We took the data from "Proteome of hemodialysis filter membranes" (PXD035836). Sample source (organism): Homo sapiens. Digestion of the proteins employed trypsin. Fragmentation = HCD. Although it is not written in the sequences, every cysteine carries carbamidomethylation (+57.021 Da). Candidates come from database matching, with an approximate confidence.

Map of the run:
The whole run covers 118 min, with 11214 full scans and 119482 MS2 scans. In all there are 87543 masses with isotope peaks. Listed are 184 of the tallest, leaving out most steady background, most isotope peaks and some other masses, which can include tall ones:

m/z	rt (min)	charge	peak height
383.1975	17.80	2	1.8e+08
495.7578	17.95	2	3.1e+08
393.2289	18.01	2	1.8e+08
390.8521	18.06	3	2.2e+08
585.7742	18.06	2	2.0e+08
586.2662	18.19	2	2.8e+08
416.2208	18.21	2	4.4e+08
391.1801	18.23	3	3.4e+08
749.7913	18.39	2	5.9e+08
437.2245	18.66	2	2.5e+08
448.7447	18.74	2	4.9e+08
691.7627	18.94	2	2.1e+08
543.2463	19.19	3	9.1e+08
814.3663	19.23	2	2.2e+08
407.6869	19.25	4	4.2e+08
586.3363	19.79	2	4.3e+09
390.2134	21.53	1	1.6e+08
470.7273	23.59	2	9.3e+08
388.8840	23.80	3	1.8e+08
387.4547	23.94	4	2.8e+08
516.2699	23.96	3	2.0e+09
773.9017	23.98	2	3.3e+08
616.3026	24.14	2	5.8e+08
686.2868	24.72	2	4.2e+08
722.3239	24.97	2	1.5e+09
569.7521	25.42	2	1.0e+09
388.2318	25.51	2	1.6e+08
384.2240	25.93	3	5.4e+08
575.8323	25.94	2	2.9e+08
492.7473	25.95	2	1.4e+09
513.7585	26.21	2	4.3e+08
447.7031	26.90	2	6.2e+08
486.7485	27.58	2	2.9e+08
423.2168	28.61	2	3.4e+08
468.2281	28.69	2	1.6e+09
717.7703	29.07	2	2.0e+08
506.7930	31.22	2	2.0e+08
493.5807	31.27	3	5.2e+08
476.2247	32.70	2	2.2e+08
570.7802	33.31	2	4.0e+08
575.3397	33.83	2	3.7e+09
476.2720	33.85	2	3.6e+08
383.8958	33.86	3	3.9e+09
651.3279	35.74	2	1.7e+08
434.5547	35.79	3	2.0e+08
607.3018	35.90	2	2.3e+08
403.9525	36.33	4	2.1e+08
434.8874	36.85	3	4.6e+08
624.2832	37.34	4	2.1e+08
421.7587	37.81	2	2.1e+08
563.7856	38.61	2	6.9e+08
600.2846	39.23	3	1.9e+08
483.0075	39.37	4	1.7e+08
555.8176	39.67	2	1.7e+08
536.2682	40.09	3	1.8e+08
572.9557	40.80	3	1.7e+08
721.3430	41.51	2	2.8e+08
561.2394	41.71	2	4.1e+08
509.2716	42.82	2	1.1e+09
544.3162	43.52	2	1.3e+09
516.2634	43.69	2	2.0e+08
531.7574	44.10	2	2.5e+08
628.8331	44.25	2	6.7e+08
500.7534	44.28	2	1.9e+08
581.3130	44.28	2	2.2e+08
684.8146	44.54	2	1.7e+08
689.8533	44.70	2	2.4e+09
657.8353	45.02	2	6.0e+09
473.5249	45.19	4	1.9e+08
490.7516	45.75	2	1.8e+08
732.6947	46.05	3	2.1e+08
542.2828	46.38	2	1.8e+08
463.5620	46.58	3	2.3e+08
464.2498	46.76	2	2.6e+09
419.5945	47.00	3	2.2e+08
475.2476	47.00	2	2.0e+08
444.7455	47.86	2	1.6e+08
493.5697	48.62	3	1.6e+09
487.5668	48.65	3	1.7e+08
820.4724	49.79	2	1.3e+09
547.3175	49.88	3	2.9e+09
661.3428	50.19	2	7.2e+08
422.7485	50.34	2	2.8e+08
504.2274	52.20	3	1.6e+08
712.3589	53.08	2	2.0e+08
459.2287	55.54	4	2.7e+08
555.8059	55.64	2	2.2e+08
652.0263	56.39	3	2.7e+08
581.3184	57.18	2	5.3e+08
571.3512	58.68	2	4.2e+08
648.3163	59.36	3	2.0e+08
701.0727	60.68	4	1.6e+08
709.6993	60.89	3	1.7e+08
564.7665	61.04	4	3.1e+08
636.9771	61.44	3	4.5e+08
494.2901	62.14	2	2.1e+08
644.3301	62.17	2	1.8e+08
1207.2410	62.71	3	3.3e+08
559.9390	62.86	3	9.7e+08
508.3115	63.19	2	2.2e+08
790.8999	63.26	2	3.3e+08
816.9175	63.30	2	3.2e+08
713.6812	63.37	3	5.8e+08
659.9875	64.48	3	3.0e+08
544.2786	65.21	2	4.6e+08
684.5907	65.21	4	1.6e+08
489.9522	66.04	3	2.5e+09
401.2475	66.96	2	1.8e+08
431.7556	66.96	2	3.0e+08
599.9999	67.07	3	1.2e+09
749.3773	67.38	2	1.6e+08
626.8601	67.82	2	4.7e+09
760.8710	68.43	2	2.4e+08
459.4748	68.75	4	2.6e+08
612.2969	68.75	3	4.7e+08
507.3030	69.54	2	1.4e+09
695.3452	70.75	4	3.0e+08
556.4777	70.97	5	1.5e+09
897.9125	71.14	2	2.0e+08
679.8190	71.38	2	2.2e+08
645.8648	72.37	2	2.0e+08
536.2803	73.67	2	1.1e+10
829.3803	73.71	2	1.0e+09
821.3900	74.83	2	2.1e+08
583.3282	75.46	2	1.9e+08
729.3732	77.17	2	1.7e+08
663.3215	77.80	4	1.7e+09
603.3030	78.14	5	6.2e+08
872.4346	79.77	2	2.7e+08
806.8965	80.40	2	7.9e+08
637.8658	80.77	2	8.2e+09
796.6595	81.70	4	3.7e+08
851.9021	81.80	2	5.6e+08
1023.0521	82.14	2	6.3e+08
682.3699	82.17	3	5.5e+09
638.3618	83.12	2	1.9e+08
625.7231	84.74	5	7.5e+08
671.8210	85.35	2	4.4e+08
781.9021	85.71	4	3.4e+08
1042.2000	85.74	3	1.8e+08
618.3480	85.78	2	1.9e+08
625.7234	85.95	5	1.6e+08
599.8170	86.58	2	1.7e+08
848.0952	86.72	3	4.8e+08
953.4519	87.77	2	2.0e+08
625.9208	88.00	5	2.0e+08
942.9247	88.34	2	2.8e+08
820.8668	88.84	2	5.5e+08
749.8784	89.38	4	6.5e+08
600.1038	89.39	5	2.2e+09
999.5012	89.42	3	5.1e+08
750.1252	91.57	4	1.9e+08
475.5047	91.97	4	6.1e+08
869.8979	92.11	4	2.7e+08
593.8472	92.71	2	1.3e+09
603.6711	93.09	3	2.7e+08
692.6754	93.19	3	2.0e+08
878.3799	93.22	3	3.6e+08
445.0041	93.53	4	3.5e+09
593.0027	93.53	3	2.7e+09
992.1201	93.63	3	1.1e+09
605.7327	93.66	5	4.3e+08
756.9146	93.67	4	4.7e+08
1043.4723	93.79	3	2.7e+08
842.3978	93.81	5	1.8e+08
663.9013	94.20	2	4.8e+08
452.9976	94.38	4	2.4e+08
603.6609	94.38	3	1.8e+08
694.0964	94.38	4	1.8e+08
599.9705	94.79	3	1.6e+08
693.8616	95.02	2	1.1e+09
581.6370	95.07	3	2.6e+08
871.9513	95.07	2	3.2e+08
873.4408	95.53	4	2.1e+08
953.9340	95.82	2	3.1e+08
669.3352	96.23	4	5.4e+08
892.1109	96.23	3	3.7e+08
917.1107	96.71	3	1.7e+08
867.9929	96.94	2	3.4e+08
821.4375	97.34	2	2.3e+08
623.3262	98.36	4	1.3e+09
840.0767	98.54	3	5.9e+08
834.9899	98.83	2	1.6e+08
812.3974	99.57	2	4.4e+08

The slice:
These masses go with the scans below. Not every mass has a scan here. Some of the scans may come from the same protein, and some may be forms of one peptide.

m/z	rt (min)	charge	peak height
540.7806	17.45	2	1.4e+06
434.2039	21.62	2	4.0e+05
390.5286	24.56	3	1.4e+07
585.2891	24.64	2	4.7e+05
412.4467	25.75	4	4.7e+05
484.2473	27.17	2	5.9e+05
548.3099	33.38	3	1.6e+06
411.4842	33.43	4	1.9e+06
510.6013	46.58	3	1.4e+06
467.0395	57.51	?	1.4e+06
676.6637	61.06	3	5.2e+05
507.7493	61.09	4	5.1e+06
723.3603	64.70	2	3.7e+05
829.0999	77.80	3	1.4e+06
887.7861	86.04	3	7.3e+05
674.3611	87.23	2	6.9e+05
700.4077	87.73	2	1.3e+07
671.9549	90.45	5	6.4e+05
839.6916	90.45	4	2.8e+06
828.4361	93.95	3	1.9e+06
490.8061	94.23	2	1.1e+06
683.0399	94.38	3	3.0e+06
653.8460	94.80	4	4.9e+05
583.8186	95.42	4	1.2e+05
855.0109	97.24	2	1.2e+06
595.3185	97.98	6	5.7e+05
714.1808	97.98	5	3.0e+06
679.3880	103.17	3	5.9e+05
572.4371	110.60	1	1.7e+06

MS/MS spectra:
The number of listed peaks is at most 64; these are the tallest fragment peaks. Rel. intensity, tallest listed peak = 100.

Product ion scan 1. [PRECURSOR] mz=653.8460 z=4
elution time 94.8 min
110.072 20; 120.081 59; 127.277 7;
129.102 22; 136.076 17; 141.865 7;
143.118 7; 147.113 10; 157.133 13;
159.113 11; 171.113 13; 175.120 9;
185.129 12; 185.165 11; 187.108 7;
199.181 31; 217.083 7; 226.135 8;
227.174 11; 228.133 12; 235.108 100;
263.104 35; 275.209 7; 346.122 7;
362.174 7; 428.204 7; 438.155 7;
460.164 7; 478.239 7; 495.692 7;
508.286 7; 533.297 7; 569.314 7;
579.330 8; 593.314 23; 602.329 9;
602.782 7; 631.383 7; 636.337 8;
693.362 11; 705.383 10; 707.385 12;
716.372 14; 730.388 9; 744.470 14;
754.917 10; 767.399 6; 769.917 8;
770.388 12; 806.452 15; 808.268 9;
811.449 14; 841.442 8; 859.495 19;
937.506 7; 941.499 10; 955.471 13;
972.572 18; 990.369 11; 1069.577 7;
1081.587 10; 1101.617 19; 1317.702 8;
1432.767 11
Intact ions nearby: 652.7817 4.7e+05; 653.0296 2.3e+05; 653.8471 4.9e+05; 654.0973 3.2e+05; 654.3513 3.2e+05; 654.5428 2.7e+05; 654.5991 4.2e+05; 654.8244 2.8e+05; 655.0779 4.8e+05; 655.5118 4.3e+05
Matches:
1. N[Deamidated]FVASHIANILNSEELDIQDLKK (firm)
Assignments: 235.108 is a2 | 120.081 is imm(F) | 263.104 is b2 | 129.102 is y1-H2O | 110.072 is imm(H) | 859.495 is y7 | 1101.617 is y9 | 972.572 is y8 | 716.372 is y12(2+) | 744.470 is y6 | 171.113 is int. VA | 157.133 is int. IA-CO | 955.471 is b9 | 228.133 is int. NI | 770.388 is b7 | 185.129 is int. IA | 1081.587 is y19-H2O(2+) | 147.113 is y1 | 1317.702 is y11 | 143.118 is int. VA-CO | 362.174 is b3 | 631.383 is y5 | 275.209 is y2 | 478.239 is b9(2+) | 217.083 is int. SE

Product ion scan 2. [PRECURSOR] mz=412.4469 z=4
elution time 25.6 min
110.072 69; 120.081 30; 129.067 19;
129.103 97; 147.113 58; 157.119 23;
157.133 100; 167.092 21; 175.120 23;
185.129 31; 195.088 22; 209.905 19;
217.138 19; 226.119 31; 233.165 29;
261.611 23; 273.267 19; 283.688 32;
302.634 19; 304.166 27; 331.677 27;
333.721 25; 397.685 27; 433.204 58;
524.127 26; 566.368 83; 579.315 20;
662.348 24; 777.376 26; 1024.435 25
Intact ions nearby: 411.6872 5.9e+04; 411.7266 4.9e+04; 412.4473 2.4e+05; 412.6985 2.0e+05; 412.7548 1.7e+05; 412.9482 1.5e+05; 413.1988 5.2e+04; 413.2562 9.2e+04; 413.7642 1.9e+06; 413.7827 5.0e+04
Matches:
1. ALMGHLSCDTKEER (firm)
Assignments: 157.133 is a2 | 110.072 is imm(H) | 433.204 is y3 | 185.129 is b2 | 331.677 is y5(2+) | 304.166 is y2 | 777.376 is y6 | 1024.435 is y8 | 662.348 is y5 | 175.120 is y1

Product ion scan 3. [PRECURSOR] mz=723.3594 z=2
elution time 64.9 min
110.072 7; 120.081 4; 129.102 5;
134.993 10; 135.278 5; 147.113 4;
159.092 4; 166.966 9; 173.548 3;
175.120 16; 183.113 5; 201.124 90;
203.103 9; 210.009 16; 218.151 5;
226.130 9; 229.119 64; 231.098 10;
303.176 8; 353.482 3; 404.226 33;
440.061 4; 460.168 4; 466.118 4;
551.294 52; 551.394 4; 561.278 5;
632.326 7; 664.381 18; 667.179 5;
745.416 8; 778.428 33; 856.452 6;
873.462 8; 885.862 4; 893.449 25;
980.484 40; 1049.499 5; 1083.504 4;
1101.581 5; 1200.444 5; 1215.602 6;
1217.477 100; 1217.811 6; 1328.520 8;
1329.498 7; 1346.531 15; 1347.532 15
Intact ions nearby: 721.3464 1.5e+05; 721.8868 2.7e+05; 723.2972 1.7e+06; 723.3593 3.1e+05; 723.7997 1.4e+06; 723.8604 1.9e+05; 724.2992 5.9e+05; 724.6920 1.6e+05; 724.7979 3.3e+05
Matches:
1. TENDIQIALDDAK (firm)
Assignments: 201.124 is y2-NH3 | 551.294 is y10(2+) | 231.098 is b2 | 203.103 is a2 | 873.462 is y8 | 745.416 is y7 | 632.326 is y6 | 856.452 is y8-NH3 | 218.151 is y2 | 129.102 is y1-H2O | 1101.581 is y10 | 460.168 is b4 | 147.113 is y1

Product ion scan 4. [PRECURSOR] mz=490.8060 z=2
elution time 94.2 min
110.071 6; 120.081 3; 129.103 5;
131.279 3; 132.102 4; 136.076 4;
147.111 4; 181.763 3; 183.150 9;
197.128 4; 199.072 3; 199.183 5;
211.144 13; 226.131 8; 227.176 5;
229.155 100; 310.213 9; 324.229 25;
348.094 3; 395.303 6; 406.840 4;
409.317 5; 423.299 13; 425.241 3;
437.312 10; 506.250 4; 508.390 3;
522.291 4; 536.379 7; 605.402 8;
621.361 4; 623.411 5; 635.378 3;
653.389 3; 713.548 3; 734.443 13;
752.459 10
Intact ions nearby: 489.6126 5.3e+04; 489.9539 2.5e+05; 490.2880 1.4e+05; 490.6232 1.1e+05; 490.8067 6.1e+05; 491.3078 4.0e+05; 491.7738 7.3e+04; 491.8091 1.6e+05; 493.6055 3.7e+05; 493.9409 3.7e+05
Matches:
1. VPLLLSEPI (firm)
Assignments: 229.155 is y2 | 324.229 is int. PLL | 734.443 is b7-H2O | 423.299 is b4 | 211.144 is y2-H2O | 437.312 is int. PLLL | 752.459 is b7 | 310.213 is b3 | 605.402 is b6-H2O | 536.379 is b5 | 395.303 is a4 | 227.176 is int. LL | 199.183 is int. LL-CO | 623.411 is b6 | 132.102 is y1 | 197.128 is b2 | 508.390 is a5 | 653.389 is y6-H2O

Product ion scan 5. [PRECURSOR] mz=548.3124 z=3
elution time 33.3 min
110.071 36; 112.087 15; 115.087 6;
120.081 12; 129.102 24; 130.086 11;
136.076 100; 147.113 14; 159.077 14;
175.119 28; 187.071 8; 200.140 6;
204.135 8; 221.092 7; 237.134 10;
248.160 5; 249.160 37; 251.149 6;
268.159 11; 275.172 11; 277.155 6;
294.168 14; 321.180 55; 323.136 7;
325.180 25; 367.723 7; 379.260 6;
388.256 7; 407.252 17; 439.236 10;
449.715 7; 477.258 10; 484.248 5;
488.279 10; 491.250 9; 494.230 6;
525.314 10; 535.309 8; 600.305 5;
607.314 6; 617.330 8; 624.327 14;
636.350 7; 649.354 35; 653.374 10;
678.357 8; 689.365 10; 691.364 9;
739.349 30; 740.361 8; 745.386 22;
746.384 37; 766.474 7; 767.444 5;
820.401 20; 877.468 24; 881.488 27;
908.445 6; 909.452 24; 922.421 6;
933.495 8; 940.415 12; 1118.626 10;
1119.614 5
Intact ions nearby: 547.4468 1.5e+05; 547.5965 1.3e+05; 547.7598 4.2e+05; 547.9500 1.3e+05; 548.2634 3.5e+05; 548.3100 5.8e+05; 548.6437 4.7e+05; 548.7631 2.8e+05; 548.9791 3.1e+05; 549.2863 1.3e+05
Matches:
1. RHIQNIDIQHLAGK (firm)
Assignments: 110.071 is imm(H) | 649.354 is b5 | 881.488 is y8 | 325.180 is b5(2+) | 877.468 is b7 | 129.102 is y1-H2O | 407.252 is b3 | 112.087 is imm(R-NH3) | 147.113 is y1 | 294.168 is b2 | 268.159 is b4(2+) | 275.172 is y3 | 130.086 is y1-NH3 | 439.236 is b7(2+) | 653.374 is y6 | 525.314 is y5 | 204.135 is y2 | 535.309 is b4 | 636.350 is y6-NH3 | 388.256 is y4 | 379.260 is a3

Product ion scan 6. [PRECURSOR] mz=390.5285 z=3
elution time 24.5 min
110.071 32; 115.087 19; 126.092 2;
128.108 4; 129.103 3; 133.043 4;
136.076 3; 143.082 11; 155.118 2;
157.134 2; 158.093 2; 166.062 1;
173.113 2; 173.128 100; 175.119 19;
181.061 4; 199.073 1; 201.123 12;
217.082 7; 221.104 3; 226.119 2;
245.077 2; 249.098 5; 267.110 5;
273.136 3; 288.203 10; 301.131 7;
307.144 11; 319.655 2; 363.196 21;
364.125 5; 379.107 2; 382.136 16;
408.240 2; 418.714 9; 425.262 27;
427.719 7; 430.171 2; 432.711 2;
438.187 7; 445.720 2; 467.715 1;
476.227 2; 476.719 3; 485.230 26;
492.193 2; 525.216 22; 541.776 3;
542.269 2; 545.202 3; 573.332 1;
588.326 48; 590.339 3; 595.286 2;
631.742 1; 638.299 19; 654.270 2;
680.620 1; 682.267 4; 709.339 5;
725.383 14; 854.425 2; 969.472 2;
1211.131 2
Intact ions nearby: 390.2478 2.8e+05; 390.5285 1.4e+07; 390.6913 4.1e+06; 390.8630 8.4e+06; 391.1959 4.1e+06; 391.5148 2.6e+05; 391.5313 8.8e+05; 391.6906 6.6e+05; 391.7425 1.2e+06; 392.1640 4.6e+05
Matches:
1. SLDEHYHIR (firm)
Assignments: 173.128 is a2 | 588.326 is y4 | 110.071 is imm(H) | 425.262 is y3 | 485.230 is y7(2+) | 363.196 is y5(2+) | 175.119 is y1 | 382.136 is int. DEH | 725.383 is y5 | 201.123 is b2 | 288.203 is y2 | 418.714 is y6-H2O(2+) | 427.719 is y6(2+) | 301.131 is int. HY | 438.187 is int. HYH | 217.082 is int. DE-CO | 267.110 is int. EH | 249.098 is int. EH-H2O | 364.125 is int. DEH-H2O | 541.776 is y8(2+) | 476.719 is y7-NH3(2+) | 545.202 is int. DEHY | 273.136 is int. HY-CO | 136.076 is imm(Y) | 245.077 is int. DE | 430.171 is int. EHY | 158.093 is y1-NH3 | 476.227 is y7-H2O(2+) | 854.425 is y6 | 408.240 is y3-NH3

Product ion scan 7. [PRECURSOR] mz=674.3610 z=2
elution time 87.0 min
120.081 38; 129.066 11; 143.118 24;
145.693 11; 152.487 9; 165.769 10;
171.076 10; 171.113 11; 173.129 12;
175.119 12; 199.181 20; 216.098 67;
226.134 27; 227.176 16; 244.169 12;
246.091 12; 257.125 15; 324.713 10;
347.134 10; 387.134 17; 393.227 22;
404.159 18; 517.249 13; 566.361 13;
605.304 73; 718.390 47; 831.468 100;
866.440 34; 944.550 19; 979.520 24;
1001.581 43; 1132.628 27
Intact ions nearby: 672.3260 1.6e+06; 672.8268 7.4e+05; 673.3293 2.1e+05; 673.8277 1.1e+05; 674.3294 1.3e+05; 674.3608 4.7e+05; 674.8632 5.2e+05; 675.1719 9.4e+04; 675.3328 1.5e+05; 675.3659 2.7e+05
Matches:
1. TNMGIIIPDFAR (firm)
Assignments: 831.468 is y7 | 605.304 is y5 | 216.098 is b2 | 718.390 is y6 | 1001.581 is y9 | 120.081 is imm(F) | 1132.628 is y10 | 143.118 is int. GI-CO | 393.227 is y3 | 199.181 is int. II-CO | 944.550 is y8 | 404.159 is b4 | 387.134 is b4-NH3 | 227.176 is int. II | 517.249 is b5 | 246.091 is int. NM | 175.119 is y1 | 171.113 is int. GI | 347.134 is b3

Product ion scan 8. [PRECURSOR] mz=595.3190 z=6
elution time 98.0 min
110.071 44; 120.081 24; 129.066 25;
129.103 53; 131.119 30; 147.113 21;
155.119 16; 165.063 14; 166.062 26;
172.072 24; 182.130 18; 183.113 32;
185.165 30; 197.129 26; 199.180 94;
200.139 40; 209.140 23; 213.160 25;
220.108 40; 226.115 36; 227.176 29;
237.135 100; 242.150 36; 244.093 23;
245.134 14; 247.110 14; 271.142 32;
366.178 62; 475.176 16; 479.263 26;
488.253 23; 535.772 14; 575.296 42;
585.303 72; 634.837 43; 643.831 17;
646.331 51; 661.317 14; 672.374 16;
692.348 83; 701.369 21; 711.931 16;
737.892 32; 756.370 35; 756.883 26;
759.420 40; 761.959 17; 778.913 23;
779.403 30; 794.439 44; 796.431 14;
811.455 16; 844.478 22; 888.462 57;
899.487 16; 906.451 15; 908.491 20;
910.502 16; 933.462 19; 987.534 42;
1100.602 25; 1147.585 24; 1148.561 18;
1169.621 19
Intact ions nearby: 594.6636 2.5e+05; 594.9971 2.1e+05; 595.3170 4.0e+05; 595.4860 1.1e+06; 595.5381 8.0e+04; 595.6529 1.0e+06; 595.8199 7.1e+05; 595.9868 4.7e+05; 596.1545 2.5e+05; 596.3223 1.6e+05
Matches:
1. VHELIERYEVDQQIQVLMDKLVELAHQYK (firm)
Assignments: 237.135 is b2 | 199.180 is int. LI-CO | 692.348 is b11(2+) | 585.303 is b9(2+) | 366.178 is b3 | 888.462 is y7 | 129.103 is y1-H2O | 646.331 is y5 | 794.439 is y13(2+) | 110.071 is imm(H) | 634.837 is b10(2+) | 987.534 is y8 | 575.296 is y4 | 759.420 is y6 | 242.150 is int. QI | 756.370 is b12(2+) | 737.892 is y12(2+) | 185.165 is int. VL-CO | 227.176 is int. LI | 479.263 is b4 | 1100.602 is y9 | 213.160 is int. VL | 488.253 is int. LMDK | 209.140 is a2 | 244.093 is int. DQ | 147.113 is y1 | 672.374 is y11(2+) | 899.487 is y15-NH3(2+) | 245.134 is int. LM

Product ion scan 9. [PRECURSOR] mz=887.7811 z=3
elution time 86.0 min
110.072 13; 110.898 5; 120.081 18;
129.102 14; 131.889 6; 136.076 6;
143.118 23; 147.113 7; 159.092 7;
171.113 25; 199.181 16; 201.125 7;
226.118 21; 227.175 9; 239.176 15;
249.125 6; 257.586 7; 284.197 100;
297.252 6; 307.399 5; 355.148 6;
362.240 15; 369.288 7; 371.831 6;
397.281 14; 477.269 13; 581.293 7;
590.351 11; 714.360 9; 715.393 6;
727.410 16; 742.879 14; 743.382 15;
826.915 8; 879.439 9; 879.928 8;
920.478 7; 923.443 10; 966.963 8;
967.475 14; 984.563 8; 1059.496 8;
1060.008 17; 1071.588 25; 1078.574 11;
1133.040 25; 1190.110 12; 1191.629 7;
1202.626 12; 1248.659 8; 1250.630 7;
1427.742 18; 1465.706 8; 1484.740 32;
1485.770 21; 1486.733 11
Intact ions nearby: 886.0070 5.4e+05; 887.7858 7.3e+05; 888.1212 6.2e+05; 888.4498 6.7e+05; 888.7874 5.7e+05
Matches:
1. GLLIFDASSSWGPQMSASVHLDSKK (firm)
Assignments: 284.197 is b3 | 1484.740 is y14 | 171.113 is b2 | 1133.040 is y21(2+) | 1071.588 is y10 | 143.118 is a2 | 226.118 is int. PQ | 1427.742 is y13 | 120.081 is imm(F) | 199.181 is int. LL-CO | 727.410 is y6 | 362.240 is y3 | 743.382 is y14(2+) M+1 | 129.102 is y1-H2O | 742.879 is y14(2+) | 397.281 is b4 | 110.072 is imm(H) | 477.269 is y4 | 1202.626 is y11 | 590.351 is y5 | 227.175 is int. LL | 714.360 is y13(2+) | 879.439 is y16(2+) | 984.563 is y9 | 826.915 is y15-H2O(2+) | 1059.496 is y20(2+) | 369.288 is a4 | 147.113 is y1 | 159.092 is imm(W)

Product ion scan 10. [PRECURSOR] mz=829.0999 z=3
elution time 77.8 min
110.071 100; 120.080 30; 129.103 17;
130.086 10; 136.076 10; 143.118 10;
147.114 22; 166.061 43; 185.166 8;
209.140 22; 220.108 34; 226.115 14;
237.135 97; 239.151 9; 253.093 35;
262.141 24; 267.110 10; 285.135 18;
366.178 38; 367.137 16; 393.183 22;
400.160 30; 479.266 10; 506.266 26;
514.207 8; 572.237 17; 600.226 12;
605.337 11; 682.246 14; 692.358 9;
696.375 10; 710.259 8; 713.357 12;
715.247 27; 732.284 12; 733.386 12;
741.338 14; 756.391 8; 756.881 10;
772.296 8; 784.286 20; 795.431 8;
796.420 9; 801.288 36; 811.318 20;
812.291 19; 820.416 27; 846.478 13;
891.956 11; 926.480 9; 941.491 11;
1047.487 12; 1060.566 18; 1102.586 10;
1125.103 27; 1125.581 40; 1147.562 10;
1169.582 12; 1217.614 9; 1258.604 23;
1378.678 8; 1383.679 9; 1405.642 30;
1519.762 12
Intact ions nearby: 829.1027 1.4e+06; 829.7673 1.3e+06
Compared with scan 8, this peptide measures about 1081.59 Da lighter. The peaks in common include that scan's b2, b3, b4, b11(2+) and y1.
Matches:
1. VHELIERYEVDQQIQVLMDK (firm)
Assignments: 110.071 is imm(H) | 237.135 is b2 | 366.178 is b3 | 820.416 is b13(2+) | 506.266 is y4 | 262.141 is y2 | 393.183 is y3 | 209.140 is a2 | 147.114 is y1 | 1060.566 is y17(2+) | 129.103 is y1-H2O | 846.478 is y7 | 733.386 is y6 | 1169.582 is b9 | 605.337 is y5 | 1102.586 is y9 | 479.266 is b4 | 136.076 is imm(Y) | 267.110 is int. HE | 130.086 is y1-NH3 | 692.358 is b11(2+) | 1383.679 is b11 | 1217.614 is y10 | 756.391 is b12(2+)

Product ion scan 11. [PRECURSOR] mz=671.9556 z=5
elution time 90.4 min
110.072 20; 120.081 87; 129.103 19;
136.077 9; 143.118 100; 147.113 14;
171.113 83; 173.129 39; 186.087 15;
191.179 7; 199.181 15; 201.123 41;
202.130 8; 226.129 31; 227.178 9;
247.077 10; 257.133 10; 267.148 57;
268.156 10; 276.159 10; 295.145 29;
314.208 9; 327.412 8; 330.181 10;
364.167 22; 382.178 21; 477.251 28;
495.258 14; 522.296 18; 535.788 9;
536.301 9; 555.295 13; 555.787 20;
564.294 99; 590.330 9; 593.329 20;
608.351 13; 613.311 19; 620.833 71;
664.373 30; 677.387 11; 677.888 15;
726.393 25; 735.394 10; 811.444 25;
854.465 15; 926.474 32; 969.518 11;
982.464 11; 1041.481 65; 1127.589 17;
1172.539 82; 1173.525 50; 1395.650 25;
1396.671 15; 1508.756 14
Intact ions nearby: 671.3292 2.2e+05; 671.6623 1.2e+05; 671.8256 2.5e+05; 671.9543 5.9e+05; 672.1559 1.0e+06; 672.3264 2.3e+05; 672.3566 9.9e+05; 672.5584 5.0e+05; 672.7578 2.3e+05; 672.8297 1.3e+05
Matches:
1. FFSLLSGSLNSHGLELNADILGTDKINSGAHK (good)
Assignments: 564.294 is y11(2+) | 120.081 is imm(F) | 620.833 is y12(2+) | 267.148 is a2 | 201.123 is int. SL | 173.129 is int. SL-CO | 295.145 is b2 | 477.251 is b4-H2O | 726.393 is y7 | 364.167 is b3-H2O | 382.178 is b3 | 555.787 is y11-NH3(2+) | 110.072 is imm(H) | 129.103 is y1-H2O | 613.311 is y6 | 1127.589 is y11 | 186.087 is int. NA | 199.181 is int. LL-CO | 677.888 is y13(2+) M+1 | 495.258 is b4 | 147.113 is y1 | 555.295 is y11-H2O(2+) | 608.351 is b5 | 677.387 is y13(2+) | 969.518 is y9 | 227.178 is int. LL | 590.330 is b5-H2O | 535.788 is y10(2+) | 314.208 is int. SLL
Further peaks fit a co-eluting peptide: AVMDDFAAFVEK, charge 2, m/z 671.82; its peaks: 171.113 is b2 | 276.159 is y2 | 522.296 is y4 | 593.329 is y5 | 664.373 is y6 | 811.444 is y7 | 926.474 is y8 | 1172.539 is y10

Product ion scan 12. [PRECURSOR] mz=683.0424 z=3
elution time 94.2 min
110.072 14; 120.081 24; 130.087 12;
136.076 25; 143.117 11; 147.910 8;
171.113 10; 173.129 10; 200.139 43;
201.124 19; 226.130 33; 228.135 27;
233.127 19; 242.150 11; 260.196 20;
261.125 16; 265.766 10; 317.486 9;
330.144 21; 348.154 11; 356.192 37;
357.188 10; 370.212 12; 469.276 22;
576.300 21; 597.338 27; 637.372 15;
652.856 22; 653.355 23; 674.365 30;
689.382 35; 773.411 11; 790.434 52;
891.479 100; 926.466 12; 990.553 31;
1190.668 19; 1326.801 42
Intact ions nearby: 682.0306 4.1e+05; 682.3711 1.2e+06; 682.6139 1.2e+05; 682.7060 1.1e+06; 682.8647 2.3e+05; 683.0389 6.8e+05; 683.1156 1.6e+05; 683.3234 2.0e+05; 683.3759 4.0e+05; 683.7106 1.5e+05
Matches:
1. NLQLQPYSLVTTLNSDLK (firm)
Assignments: 891.479 is y8 | 790.434 is y7 | 200.139 is a2 | 356.192 is b3 | 689.382 is y6 | 990.553 is y9 | 228.135 is b2 | 597.338 is b5 | 136.076 is imm(Y) | 469.276 is b4 | 330.144 is int. PYS-H2O | 576.300 is y5 | 260.196 is y2 | 201.124 is int. SL | 233.127 is int. PY-CO | 1190.668 is y11 | 261.125 is int. PY | 130.087 is y1-NH3 | 926.466 is b8-H2O | 370.212 is int. QLQ | 773.411 is y7-NH3 | 348.154 is int. PYS | 242.150 is int. LQ | 173.129 is int. SL-CO

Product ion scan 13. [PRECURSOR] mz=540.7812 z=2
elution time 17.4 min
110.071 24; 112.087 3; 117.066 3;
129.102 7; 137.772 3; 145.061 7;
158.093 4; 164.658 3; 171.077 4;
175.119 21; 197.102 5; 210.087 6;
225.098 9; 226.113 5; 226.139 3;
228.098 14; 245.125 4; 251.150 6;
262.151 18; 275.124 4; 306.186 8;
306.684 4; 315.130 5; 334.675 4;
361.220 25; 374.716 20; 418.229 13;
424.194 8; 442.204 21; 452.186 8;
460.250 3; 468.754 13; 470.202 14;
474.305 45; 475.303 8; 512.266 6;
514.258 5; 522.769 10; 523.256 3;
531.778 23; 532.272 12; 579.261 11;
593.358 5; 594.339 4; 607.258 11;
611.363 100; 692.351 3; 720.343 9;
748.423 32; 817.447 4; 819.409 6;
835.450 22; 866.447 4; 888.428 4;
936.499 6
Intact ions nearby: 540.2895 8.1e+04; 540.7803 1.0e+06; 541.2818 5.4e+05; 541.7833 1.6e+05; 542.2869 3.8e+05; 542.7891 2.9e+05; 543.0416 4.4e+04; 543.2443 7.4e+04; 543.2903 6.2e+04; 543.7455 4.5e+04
Matches:
1. GSTSHHLVSR (firm)
Assignments: 611.363 is y5 | 474.305 is y4 | 748.423 is y6 | 361.220 is y3 | 110.071 is imm(H) | 531.778 is precursor-H2O(2+) | 835.450 is y7 | 442.204 is a5 | 175.119 is y1 | 374.716 is y6(2+) | 262.151 is y2 | 470.202 is b5 | 228.098 is b3-H2O | 468.754 is y8(2+) | 418.229 is y7(2+) | 532.272 is precursor-NH3(2+) | 607.258 is b6 | 579.261 is a6 | 225.098 is int. SH | 720.343 is b7 | 452.186 is b5-H2O | 306.186 is y5(2+) | 145.061 is b2 | 512.266 is y9(2+) | 819.409 is b8 | 936.499 is y8 | 251.150 is int. HL | 315.130 is b4-H2O | 197.102 is int. SH-CO | 593.358 is y5-H2O | 245.125 is y2-NH3 | 817.447 is y7-H2O | 594.339 is y5-NH3 | 275.124 is int. HH | 158.093 is y1-NH3 | 888.428 is b9-H2O | 692.351 is a7 | 117.066 is a2 | 112.087 is imm(R-NH3)

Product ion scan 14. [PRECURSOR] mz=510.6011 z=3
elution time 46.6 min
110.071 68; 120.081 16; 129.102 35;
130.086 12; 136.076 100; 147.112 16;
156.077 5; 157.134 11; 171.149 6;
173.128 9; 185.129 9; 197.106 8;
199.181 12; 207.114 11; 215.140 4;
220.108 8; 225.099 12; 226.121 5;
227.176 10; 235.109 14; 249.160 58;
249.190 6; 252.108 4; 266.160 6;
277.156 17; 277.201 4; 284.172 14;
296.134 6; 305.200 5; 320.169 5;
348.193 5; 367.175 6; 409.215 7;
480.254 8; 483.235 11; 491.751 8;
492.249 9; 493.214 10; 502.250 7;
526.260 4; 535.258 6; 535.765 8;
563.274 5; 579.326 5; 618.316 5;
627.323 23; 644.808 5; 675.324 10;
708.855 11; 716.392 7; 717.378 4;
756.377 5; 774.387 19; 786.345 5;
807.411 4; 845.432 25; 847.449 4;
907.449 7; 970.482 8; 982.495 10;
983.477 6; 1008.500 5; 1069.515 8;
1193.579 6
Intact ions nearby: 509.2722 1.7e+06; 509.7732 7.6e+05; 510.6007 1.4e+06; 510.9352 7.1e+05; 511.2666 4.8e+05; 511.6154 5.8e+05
Matches:
1. LYALSHAVNNYHK (firm)
Assignments: 136.076 is imm(Y) | 110.071 is imm(H) | 249.160 is a2 | 129.102 is y1-H2O | 845.432 is y7 | 627.323 is y11(2+) | 774.387 is y6 | 277.156 is b2 | 147.112 is y1 | 235.109 is int. YA | 284.172 is y2 | 225.099 is int. SH | 130.086 is y1-NH3 | 207.114 is int. YA-CO | 157.134 is int. AL-CO | 483.235 is y8-NH3(2+) | 708.855 is y12(2+) | 675.324 is y5 | 982.495 is y8 | 185.129 is int. AL | 492.249 is y8(2+) M+1 | 491.751 is y8(2+) | 1069.515 is y9 | 197.106 is int. SH-CO | 266.160 is y2-H2O | 535.258 is y9(2+) | 296.134 is int. SHA | 348.193 is b3 | 618.316 is y11-H2O(2+) | 526.260 is y9-H2O(2+)

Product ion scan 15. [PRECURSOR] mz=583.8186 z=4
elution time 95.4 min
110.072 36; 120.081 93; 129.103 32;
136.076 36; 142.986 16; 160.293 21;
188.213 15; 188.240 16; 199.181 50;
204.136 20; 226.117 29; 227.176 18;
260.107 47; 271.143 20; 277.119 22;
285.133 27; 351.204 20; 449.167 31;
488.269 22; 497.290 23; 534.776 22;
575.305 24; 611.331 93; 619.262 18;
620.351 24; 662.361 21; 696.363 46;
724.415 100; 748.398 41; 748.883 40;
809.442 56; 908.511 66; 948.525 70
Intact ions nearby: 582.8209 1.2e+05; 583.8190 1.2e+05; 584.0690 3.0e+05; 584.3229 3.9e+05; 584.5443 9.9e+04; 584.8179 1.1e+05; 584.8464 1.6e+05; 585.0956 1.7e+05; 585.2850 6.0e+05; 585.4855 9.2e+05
Matches:
1. HFVINLIGDFEVAEKINAFR (good)
Assignments: 724.415 is b6 | 611.331 is b5 | 120.081 is imm(F) | 948.525 is y8 | 199.181 is int. LI-CO | 110.072 is imm(H) | 449.167 is int. GDFE | 285.133 is b2 | 620.351 is y5 | 497.290 is b4 | 277.119 is int. FE | 662.361 is y11(2+) | 227.176 is int. LI

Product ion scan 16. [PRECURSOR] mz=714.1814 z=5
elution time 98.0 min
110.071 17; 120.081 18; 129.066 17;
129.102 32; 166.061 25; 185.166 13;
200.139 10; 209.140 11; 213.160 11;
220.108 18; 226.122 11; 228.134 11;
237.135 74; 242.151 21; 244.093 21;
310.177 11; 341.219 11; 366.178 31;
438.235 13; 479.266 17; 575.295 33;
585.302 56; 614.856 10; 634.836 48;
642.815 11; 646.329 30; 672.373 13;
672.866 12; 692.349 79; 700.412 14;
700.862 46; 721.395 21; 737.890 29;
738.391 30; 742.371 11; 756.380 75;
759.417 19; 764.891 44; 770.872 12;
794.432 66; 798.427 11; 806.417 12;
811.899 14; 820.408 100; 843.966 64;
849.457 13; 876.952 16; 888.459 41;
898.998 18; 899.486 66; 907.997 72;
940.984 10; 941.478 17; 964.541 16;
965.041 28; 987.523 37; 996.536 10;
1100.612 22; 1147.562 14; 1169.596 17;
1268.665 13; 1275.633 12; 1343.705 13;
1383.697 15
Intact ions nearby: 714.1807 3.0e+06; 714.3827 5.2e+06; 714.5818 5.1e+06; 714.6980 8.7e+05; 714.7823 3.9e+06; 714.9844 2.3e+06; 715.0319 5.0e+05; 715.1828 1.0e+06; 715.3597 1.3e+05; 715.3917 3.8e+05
The same neutral mass as scan 8, in a different charge state and at about the same time. Shared peaks include scan 8's y5, y6, y7, y8, y9, y11(2+), y12(2+) and y13(2+).
Matches:
1. VHELIERYEVDQQIQVLMDKLVELAHQYK (firm)
Assignments: 820.408 is b13(2+) | 692.349 is b11(2+) | 756.380 is b12(2+) | 237.135 is b2 | 907.997 is y15(2+) | 899.486 is y15-NH3(2+) | 794.432 is y13(2+) | 843.966 is y14(2+) | 585.302 is b9(2+) | 634.836 is b10(2+) | 888.459 is y7 | 987.523 is y8 | 575.295 is y4 | 129.102 is y1-H2O | 366.178 is b3 | 738.391 is y12(2+) M+1 | 646.329 is y5 | 737.890 is y12(2+) | 965.041 is y16(2+) M+1 | 1100.612 is y9 | 244.093 is int. DQ | 242.151 is int. QI | 721.395 is b6 | 759.417 is y6 | 898.998 is y15-H2O(2+) | 110.071 is imm(H) | 479.266 is b4 | 1169.596 is b9 | 941.478 is b15(2+) M+1 | 876.952 is b14(2+) | 964.541 is y16(2+) | 1383.697 is b11 | 811.899 is b13-NH3(2+) | 185.166 is int. VL-CO | 438.235 is y3 | 672.373 is y11(2+) | 1268.665 is b10 | 341.219 is int. IQV | 310.177 is y2 | 209.140 is a2 | 213.160 is int. VL | 228.134 is int. QV | 200.139 is int. QV-CO | 614.856 is y10(2+) | 940.984 is b15(2+)

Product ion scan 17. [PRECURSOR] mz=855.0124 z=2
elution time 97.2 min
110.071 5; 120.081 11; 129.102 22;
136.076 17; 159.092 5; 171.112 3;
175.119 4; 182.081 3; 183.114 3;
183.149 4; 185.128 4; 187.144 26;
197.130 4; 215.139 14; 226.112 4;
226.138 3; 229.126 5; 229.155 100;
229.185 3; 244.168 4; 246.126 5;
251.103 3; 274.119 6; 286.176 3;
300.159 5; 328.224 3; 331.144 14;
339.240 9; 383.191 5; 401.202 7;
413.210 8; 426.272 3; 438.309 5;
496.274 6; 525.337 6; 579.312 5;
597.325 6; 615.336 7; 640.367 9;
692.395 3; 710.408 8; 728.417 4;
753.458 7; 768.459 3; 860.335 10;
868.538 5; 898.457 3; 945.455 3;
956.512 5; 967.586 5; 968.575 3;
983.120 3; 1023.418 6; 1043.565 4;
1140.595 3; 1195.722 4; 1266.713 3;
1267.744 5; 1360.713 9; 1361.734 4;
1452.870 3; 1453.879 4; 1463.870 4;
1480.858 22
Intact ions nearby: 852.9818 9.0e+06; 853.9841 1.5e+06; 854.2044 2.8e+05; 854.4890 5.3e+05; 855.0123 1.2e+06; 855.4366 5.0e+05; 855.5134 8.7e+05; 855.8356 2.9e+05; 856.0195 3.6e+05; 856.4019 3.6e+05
Matches:
1. TLADLTLLDSPIKVPL (firm)
Assignments: 229.155 is y2 | 187.144 is a2 | 1480.858 is b14 | 215.139 is b2 | 339.240 is int. PIK | 710.408 is b7-H2O | 401.202 is b4 | 615.336 is b6 | 597.325 is b6-H2O | 496.274 is b5-H2O | 383.191 is b4-H2O | 438.309 is y4-H2O | 185.128 is int. LA | 1453.879 is a14 M+1 | 1195.722 is y11 | 1043.565 is b10 | 197.130 is b2-H2O | 728.417 is b7 | 286.176 is b3 | 328.224 is y3 | 1452.870 is a14 | 426.272 is int. SPIK

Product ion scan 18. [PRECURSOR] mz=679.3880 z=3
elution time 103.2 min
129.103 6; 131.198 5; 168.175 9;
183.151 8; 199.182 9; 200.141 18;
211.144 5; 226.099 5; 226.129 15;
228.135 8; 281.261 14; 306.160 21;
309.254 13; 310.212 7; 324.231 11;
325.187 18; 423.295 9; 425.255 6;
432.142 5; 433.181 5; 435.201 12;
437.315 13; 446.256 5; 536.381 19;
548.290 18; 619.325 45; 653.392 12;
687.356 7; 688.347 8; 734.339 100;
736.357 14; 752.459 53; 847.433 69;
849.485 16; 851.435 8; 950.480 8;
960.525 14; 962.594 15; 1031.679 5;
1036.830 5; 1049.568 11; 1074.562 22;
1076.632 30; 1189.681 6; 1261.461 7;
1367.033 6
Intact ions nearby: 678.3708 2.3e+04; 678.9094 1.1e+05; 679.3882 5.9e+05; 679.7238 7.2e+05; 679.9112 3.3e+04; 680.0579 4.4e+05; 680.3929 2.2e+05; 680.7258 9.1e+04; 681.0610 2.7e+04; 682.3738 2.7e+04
Against scan 4, this peptide measures about 1055.54 Da heavier. The peaks in common include scan 4's b3, b4, b5 and b7.
Matches:
1. VPLLLSEPINIIDALEMR (firm)
Assignments: 734.339 is y6 | 847.433 is y7 | 752.459 is b7 | 619.325 is y5 | 1076.632 is b10 | 1074.562 is y9 | 306.160 is y2 | 536.381 is b5 | 200.141 is int. IN-CO | 325.187 is int. PIN | 548.290 is y4 | 962.594 is b9 | 960.525 is y8 | 437.315 is int. PLLL | 435.201 is y3 | 653.392 is int. PLLLSE | 324.231 is int. PLL | 423.295 is b4 | 228.135 is int. IN | 183.151 is int. PL-CO | 310.212 is b3 | 211.144 is int. PL

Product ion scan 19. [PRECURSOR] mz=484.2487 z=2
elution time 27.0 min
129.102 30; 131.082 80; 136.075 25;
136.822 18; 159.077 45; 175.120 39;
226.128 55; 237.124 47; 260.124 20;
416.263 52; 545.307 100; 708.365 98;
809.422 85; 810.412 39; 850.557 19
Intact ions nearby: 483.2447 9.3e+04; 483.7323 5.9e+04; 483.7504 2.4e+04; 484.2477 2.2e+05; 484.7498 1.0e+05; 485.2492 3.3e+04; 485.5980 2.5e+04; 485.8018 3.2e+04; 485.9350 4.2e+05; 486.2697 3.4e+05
Matches:
1. SATYELQR (firm)
Assignments: 545.307 is y4 | 708.365 is y5 | 809.422 is y6 | 131.082 is a2 | 416.263 is y3 | 159.077 is b2 | 175.120 is y1 | 136.075 is imm(Y) | 260.124 is b3

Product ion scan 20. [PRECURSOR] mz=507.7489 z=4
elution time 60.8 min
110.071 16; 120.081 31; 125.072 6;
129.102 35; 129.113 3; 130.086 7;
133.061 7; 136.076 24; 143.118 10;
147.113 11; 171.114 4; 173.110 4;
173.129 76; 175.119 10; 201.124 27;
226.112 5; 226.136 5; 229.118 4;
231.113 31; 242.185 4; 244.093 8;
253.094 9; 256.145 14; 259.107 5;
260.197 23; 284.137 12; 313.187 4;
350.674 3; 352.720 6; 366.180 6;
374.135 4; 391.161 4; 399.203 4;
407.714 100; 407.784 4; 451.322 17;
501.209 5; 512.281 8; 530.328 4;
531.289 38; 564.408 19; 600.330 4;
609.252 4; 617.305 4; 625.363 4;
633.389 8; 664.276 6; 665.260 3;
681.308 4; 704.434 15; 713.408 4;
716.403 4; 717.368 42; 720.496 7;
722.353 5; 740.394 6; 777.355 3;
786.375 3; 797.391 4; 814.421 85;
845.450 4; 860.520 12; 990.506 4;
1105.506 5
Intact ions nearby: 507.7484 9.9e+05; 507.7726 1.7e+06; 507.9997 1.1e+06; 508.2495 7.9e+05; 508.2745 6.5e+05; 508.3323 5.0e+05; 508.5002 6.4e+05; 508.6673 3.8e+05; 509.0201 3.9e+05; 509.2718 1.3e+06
Matches:
1. QFDQYIKDSYDLHDLK (firm)
Assignments: 129.102 is y1-H2O | 120.081 is imm(F) | 136.076 is imm(Y) | 260.197 is y2 | 110.071 is imm(H) | 147.113 is y1 | 512.281 is y4 | 130.086 is y1-NH3 | 740.394 is y6 | 366.180 is int. DLH | 664.276 is b5-H2O | 501.209 is b4-H2O | 1105.506 is y9 | 259.107 is b2-NH3 | 617.305 is y10(2+) | 374.135 is b3-NH3 | 313.187 is y5(2+) | 391.161 is b3 | 242.185 is y2-H2O | 625.363 is y5 | 665.260 is b5-NH3 | 777.355 is b6-H2O

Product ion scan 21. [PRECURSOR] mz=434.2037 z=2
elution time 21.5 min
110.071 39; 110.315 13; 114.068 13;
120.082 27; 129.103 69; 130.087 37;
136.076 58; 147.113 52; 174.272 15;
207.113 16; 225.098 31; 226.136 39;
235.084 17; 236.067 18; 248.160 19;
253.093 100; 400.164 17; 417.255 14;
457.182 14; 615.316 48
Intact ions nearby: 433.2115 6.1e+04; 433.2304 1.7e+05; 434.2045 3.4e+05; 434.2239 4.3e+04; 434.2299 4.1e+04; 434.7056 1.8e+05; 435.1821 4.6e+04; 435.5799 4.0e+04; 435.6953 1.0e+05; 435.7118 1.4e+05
Matches:
1. DHFGYTK (firm)
Assignments: 253.093 is b2 | 129.103 is y1-H2O | 136.076 is imm(Y) | 147.113 is y1 | 615.316 is y5 | 110.071 is imm(H) | 130.087 is y1-NH3 | 225.098 is a2 | 120.082 is imm(F) | 248.160 is y2 | 400.164 is b3 | 235.084 is b2-H2O | 457.182 is b4

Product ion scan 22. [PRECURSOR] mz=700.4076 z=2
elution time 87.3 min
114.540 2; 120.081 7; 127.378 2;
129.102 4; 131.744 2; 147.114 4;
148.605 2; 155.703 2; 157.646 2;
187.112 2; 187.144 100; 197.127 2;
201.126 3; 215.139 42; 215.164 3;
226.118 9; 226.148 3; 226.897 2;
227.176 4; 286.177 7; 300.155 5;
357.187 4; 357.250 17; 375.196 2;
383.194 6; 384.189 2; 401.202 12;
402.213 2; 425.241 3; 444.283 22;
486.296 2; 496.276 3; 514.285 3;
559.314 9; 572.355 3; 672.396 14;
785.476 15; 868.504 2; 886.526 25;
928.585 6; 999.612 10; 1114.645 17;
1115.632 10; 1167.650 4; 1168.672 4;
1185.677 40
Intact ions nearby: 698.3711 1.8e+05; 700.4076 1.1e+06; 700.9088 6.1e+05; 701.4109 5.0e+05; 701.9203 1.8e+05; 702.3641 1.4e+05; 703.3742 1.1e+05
Relative to scan 17, this peptide measures about 309.21 Da lighter. Recurring here: that scan's b2, b3 and b4. Moved by the same mass: scan 17's y11 to 886.526 (y8 here).
Matches:
1. TLADLTLLDSPIK (firm)
Assignments: 187.144 is a2 | 215.139 is b2 | 1185.677 is y11 | 886.526 is y8 | 444.283 is y4 | 1114.645 is y10 | 357.250 is y3 | 785.476 is y7 | 672.396 is y6 | 401.202 is b4 | 999.612 is y9 | 559.314 is y5 | 286.177 is b3 | 383.194 is b4-H2O | 300.155 is int. LAD | 129.102 is y1-H2O | 147.114 is y1 | 227.176 is int. LL | 496.276 is b5-H2O | 514.285 is b5 | 486.296 is a5 | 197.127 is b2-H2O

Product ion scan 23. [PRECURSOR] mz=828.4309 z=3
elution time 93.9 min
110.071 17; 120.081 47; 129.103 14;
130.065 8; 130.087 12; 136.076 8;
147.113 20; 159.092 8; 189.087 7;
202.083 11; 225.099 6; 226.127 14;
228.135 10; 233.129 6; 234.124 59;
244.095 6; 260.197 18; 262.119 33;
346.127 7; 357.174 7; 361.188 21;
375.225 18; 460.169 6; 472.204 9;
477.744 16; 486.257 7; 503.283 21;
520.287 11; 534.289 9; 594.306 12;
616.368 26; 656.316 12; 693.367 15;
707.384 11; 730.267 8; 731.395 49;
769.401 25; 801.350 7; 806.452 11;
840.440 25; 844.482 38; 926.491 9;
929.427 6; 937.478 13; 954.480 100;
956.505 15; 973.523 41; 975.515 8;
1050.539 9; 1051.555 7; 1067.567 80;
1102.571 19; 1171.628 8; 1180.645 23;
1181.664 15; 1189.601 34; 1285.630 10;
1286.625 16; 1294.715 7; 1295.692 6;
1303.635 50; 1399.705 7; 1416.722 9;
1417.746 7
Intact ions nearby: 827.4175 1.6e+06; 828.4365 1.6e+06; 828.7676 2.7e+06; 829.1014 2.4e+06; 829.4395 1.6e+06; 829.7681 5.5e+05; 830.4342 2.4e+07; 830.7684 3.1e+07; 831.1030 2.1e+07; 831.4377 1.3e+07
Matches:
1. NFVASHIANILNSEELDIQDLK (firm)
Assignments: 954.480 is b9 | 1067.567 is b10 | 234.124 is a2 | 1303.635 is y11 | 731.395 is y6 | 120.081 is imm(F) | 973.523 is y8 | 844.482 is y7 | 1189.601 is y10 | 262.119 is b2 | 616.368 is y5 | 840.440 is b8 | 769.401 is b7 | 1180.645 is b11 | 503.283 is y4 | 361.188 is b3 | 147.113 is y1 | 1102.571 is y9 | 375.225 is y3 | 260.197 is y2 | 110.071 is imm(H) | 477.744 is b9(2+) | 1286.625 is y11-NH3 | 956.505 is y8-NH3 | 129.103 is y1-H2O | 656.316 is b6 | 130.087 is y1-NH3 | 202.083 is int. NS | 228.135 is int. NI | 1285.630 is y11-H2O | 1416.722 is y12 | 926.491 is a9 | 534.289 is b10(2+) | 1050.539 is b10-NH3 | 472.204 is int. DIQD | 346.127 is int. SEE | 486.257 is y4-NH3 | 1399.705 is y12-NH3 | 225.099 is int. SH | 244.095 is int. QD | 460.169 is int. NSEE

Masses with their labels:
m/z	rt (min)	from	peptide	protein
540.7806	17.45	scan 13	GSTSHHLVSR	APOB
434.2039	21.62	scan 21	DHFGYTK	APOB
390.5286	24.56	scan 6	SLDEHYHIR	APOB
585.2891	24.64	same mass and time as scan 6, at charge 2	SLDEHYHIR	APOB
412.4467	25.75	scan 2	ALMGHLSCDTKEER	APOB
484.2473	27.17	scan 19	SATYELQR	APOB
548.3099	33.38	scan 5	RHIQNIDIQHLAGK	APOB
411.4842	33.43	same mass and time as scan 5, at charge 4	RHIQNIDIQHLAGK	APOB
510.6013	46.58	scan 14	LYALSHAVNNYHK	APOB
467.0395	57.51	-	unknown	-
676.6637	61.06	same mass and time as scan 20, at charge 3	QFDQYIKDSYDLHDLK	APOB
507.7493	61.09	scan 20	QFDQYIKDSYDLHDLK	APOB
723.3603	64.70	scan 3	TENDIQIALDDAK	APOB
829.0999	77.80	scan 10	VHELIERYEVDQQIQVLMDK	APOB
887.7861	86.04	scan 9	GLLIFDASSSWGPQMSASVHLDSKK	APOB
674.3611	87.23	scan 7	TNMGIIIPDFAR	APOB
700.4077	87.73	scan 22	TLADLTLLDSPIK	APOB
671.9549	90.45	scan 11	FFSLLSGSLNSHGLELNADILGTDKINSGAHK	APOB
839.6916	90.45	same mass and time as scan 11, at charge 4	FFSLLSGSLNSHGLELNADILGTDKINSGAHK	APOB
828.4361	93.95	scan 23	NFVASHIANILNSEELDIQDLK	APOB
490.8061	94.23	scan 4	VPLLLSEPI	APOB
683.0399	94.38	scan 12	NLQLQPYSLVTTLNSDLK	APOB
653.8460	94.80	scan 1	N[Deamidated]FVASHIANILNSEELDIQDLKK	APOB
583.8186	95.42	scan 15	HFVINLIGDFEVAEKINAFR	APOB
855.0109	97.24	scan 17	TLADLTLLDSPIKVPL	APOB
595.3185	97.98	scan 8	VHELIERYEVDQQIQVLMDKLVELAHQYK	APOB
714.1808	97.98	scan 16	VHELIERYEVDQQIQVLMDKLVELAHQYK	APOB
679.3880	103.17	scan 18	VPLLLSEPINIIDALEMR	APOB
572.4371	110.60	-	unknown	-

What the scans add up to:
- Scans 1, 2, 3, 4, 5, 6, 7, 8, 9, 10, 11, 12, 13, 14, 15, 16, 17, 18, 19, 20, 21, 22 and 23: 22 peptides of Apolipoprotein B-100 (APOB, P04114). These scans cover residues 442-454, 591-613, 736-742, 885-896, 1017-1024, 1105-1118, 1451-1475, 1611-1642, 1785-1802, 1948-1957, 2013-2043, 2152-2164, 2180-2195, 2211-2219, 2271-2284, 2319-2338 and 2341-2369 of its 4563 residues.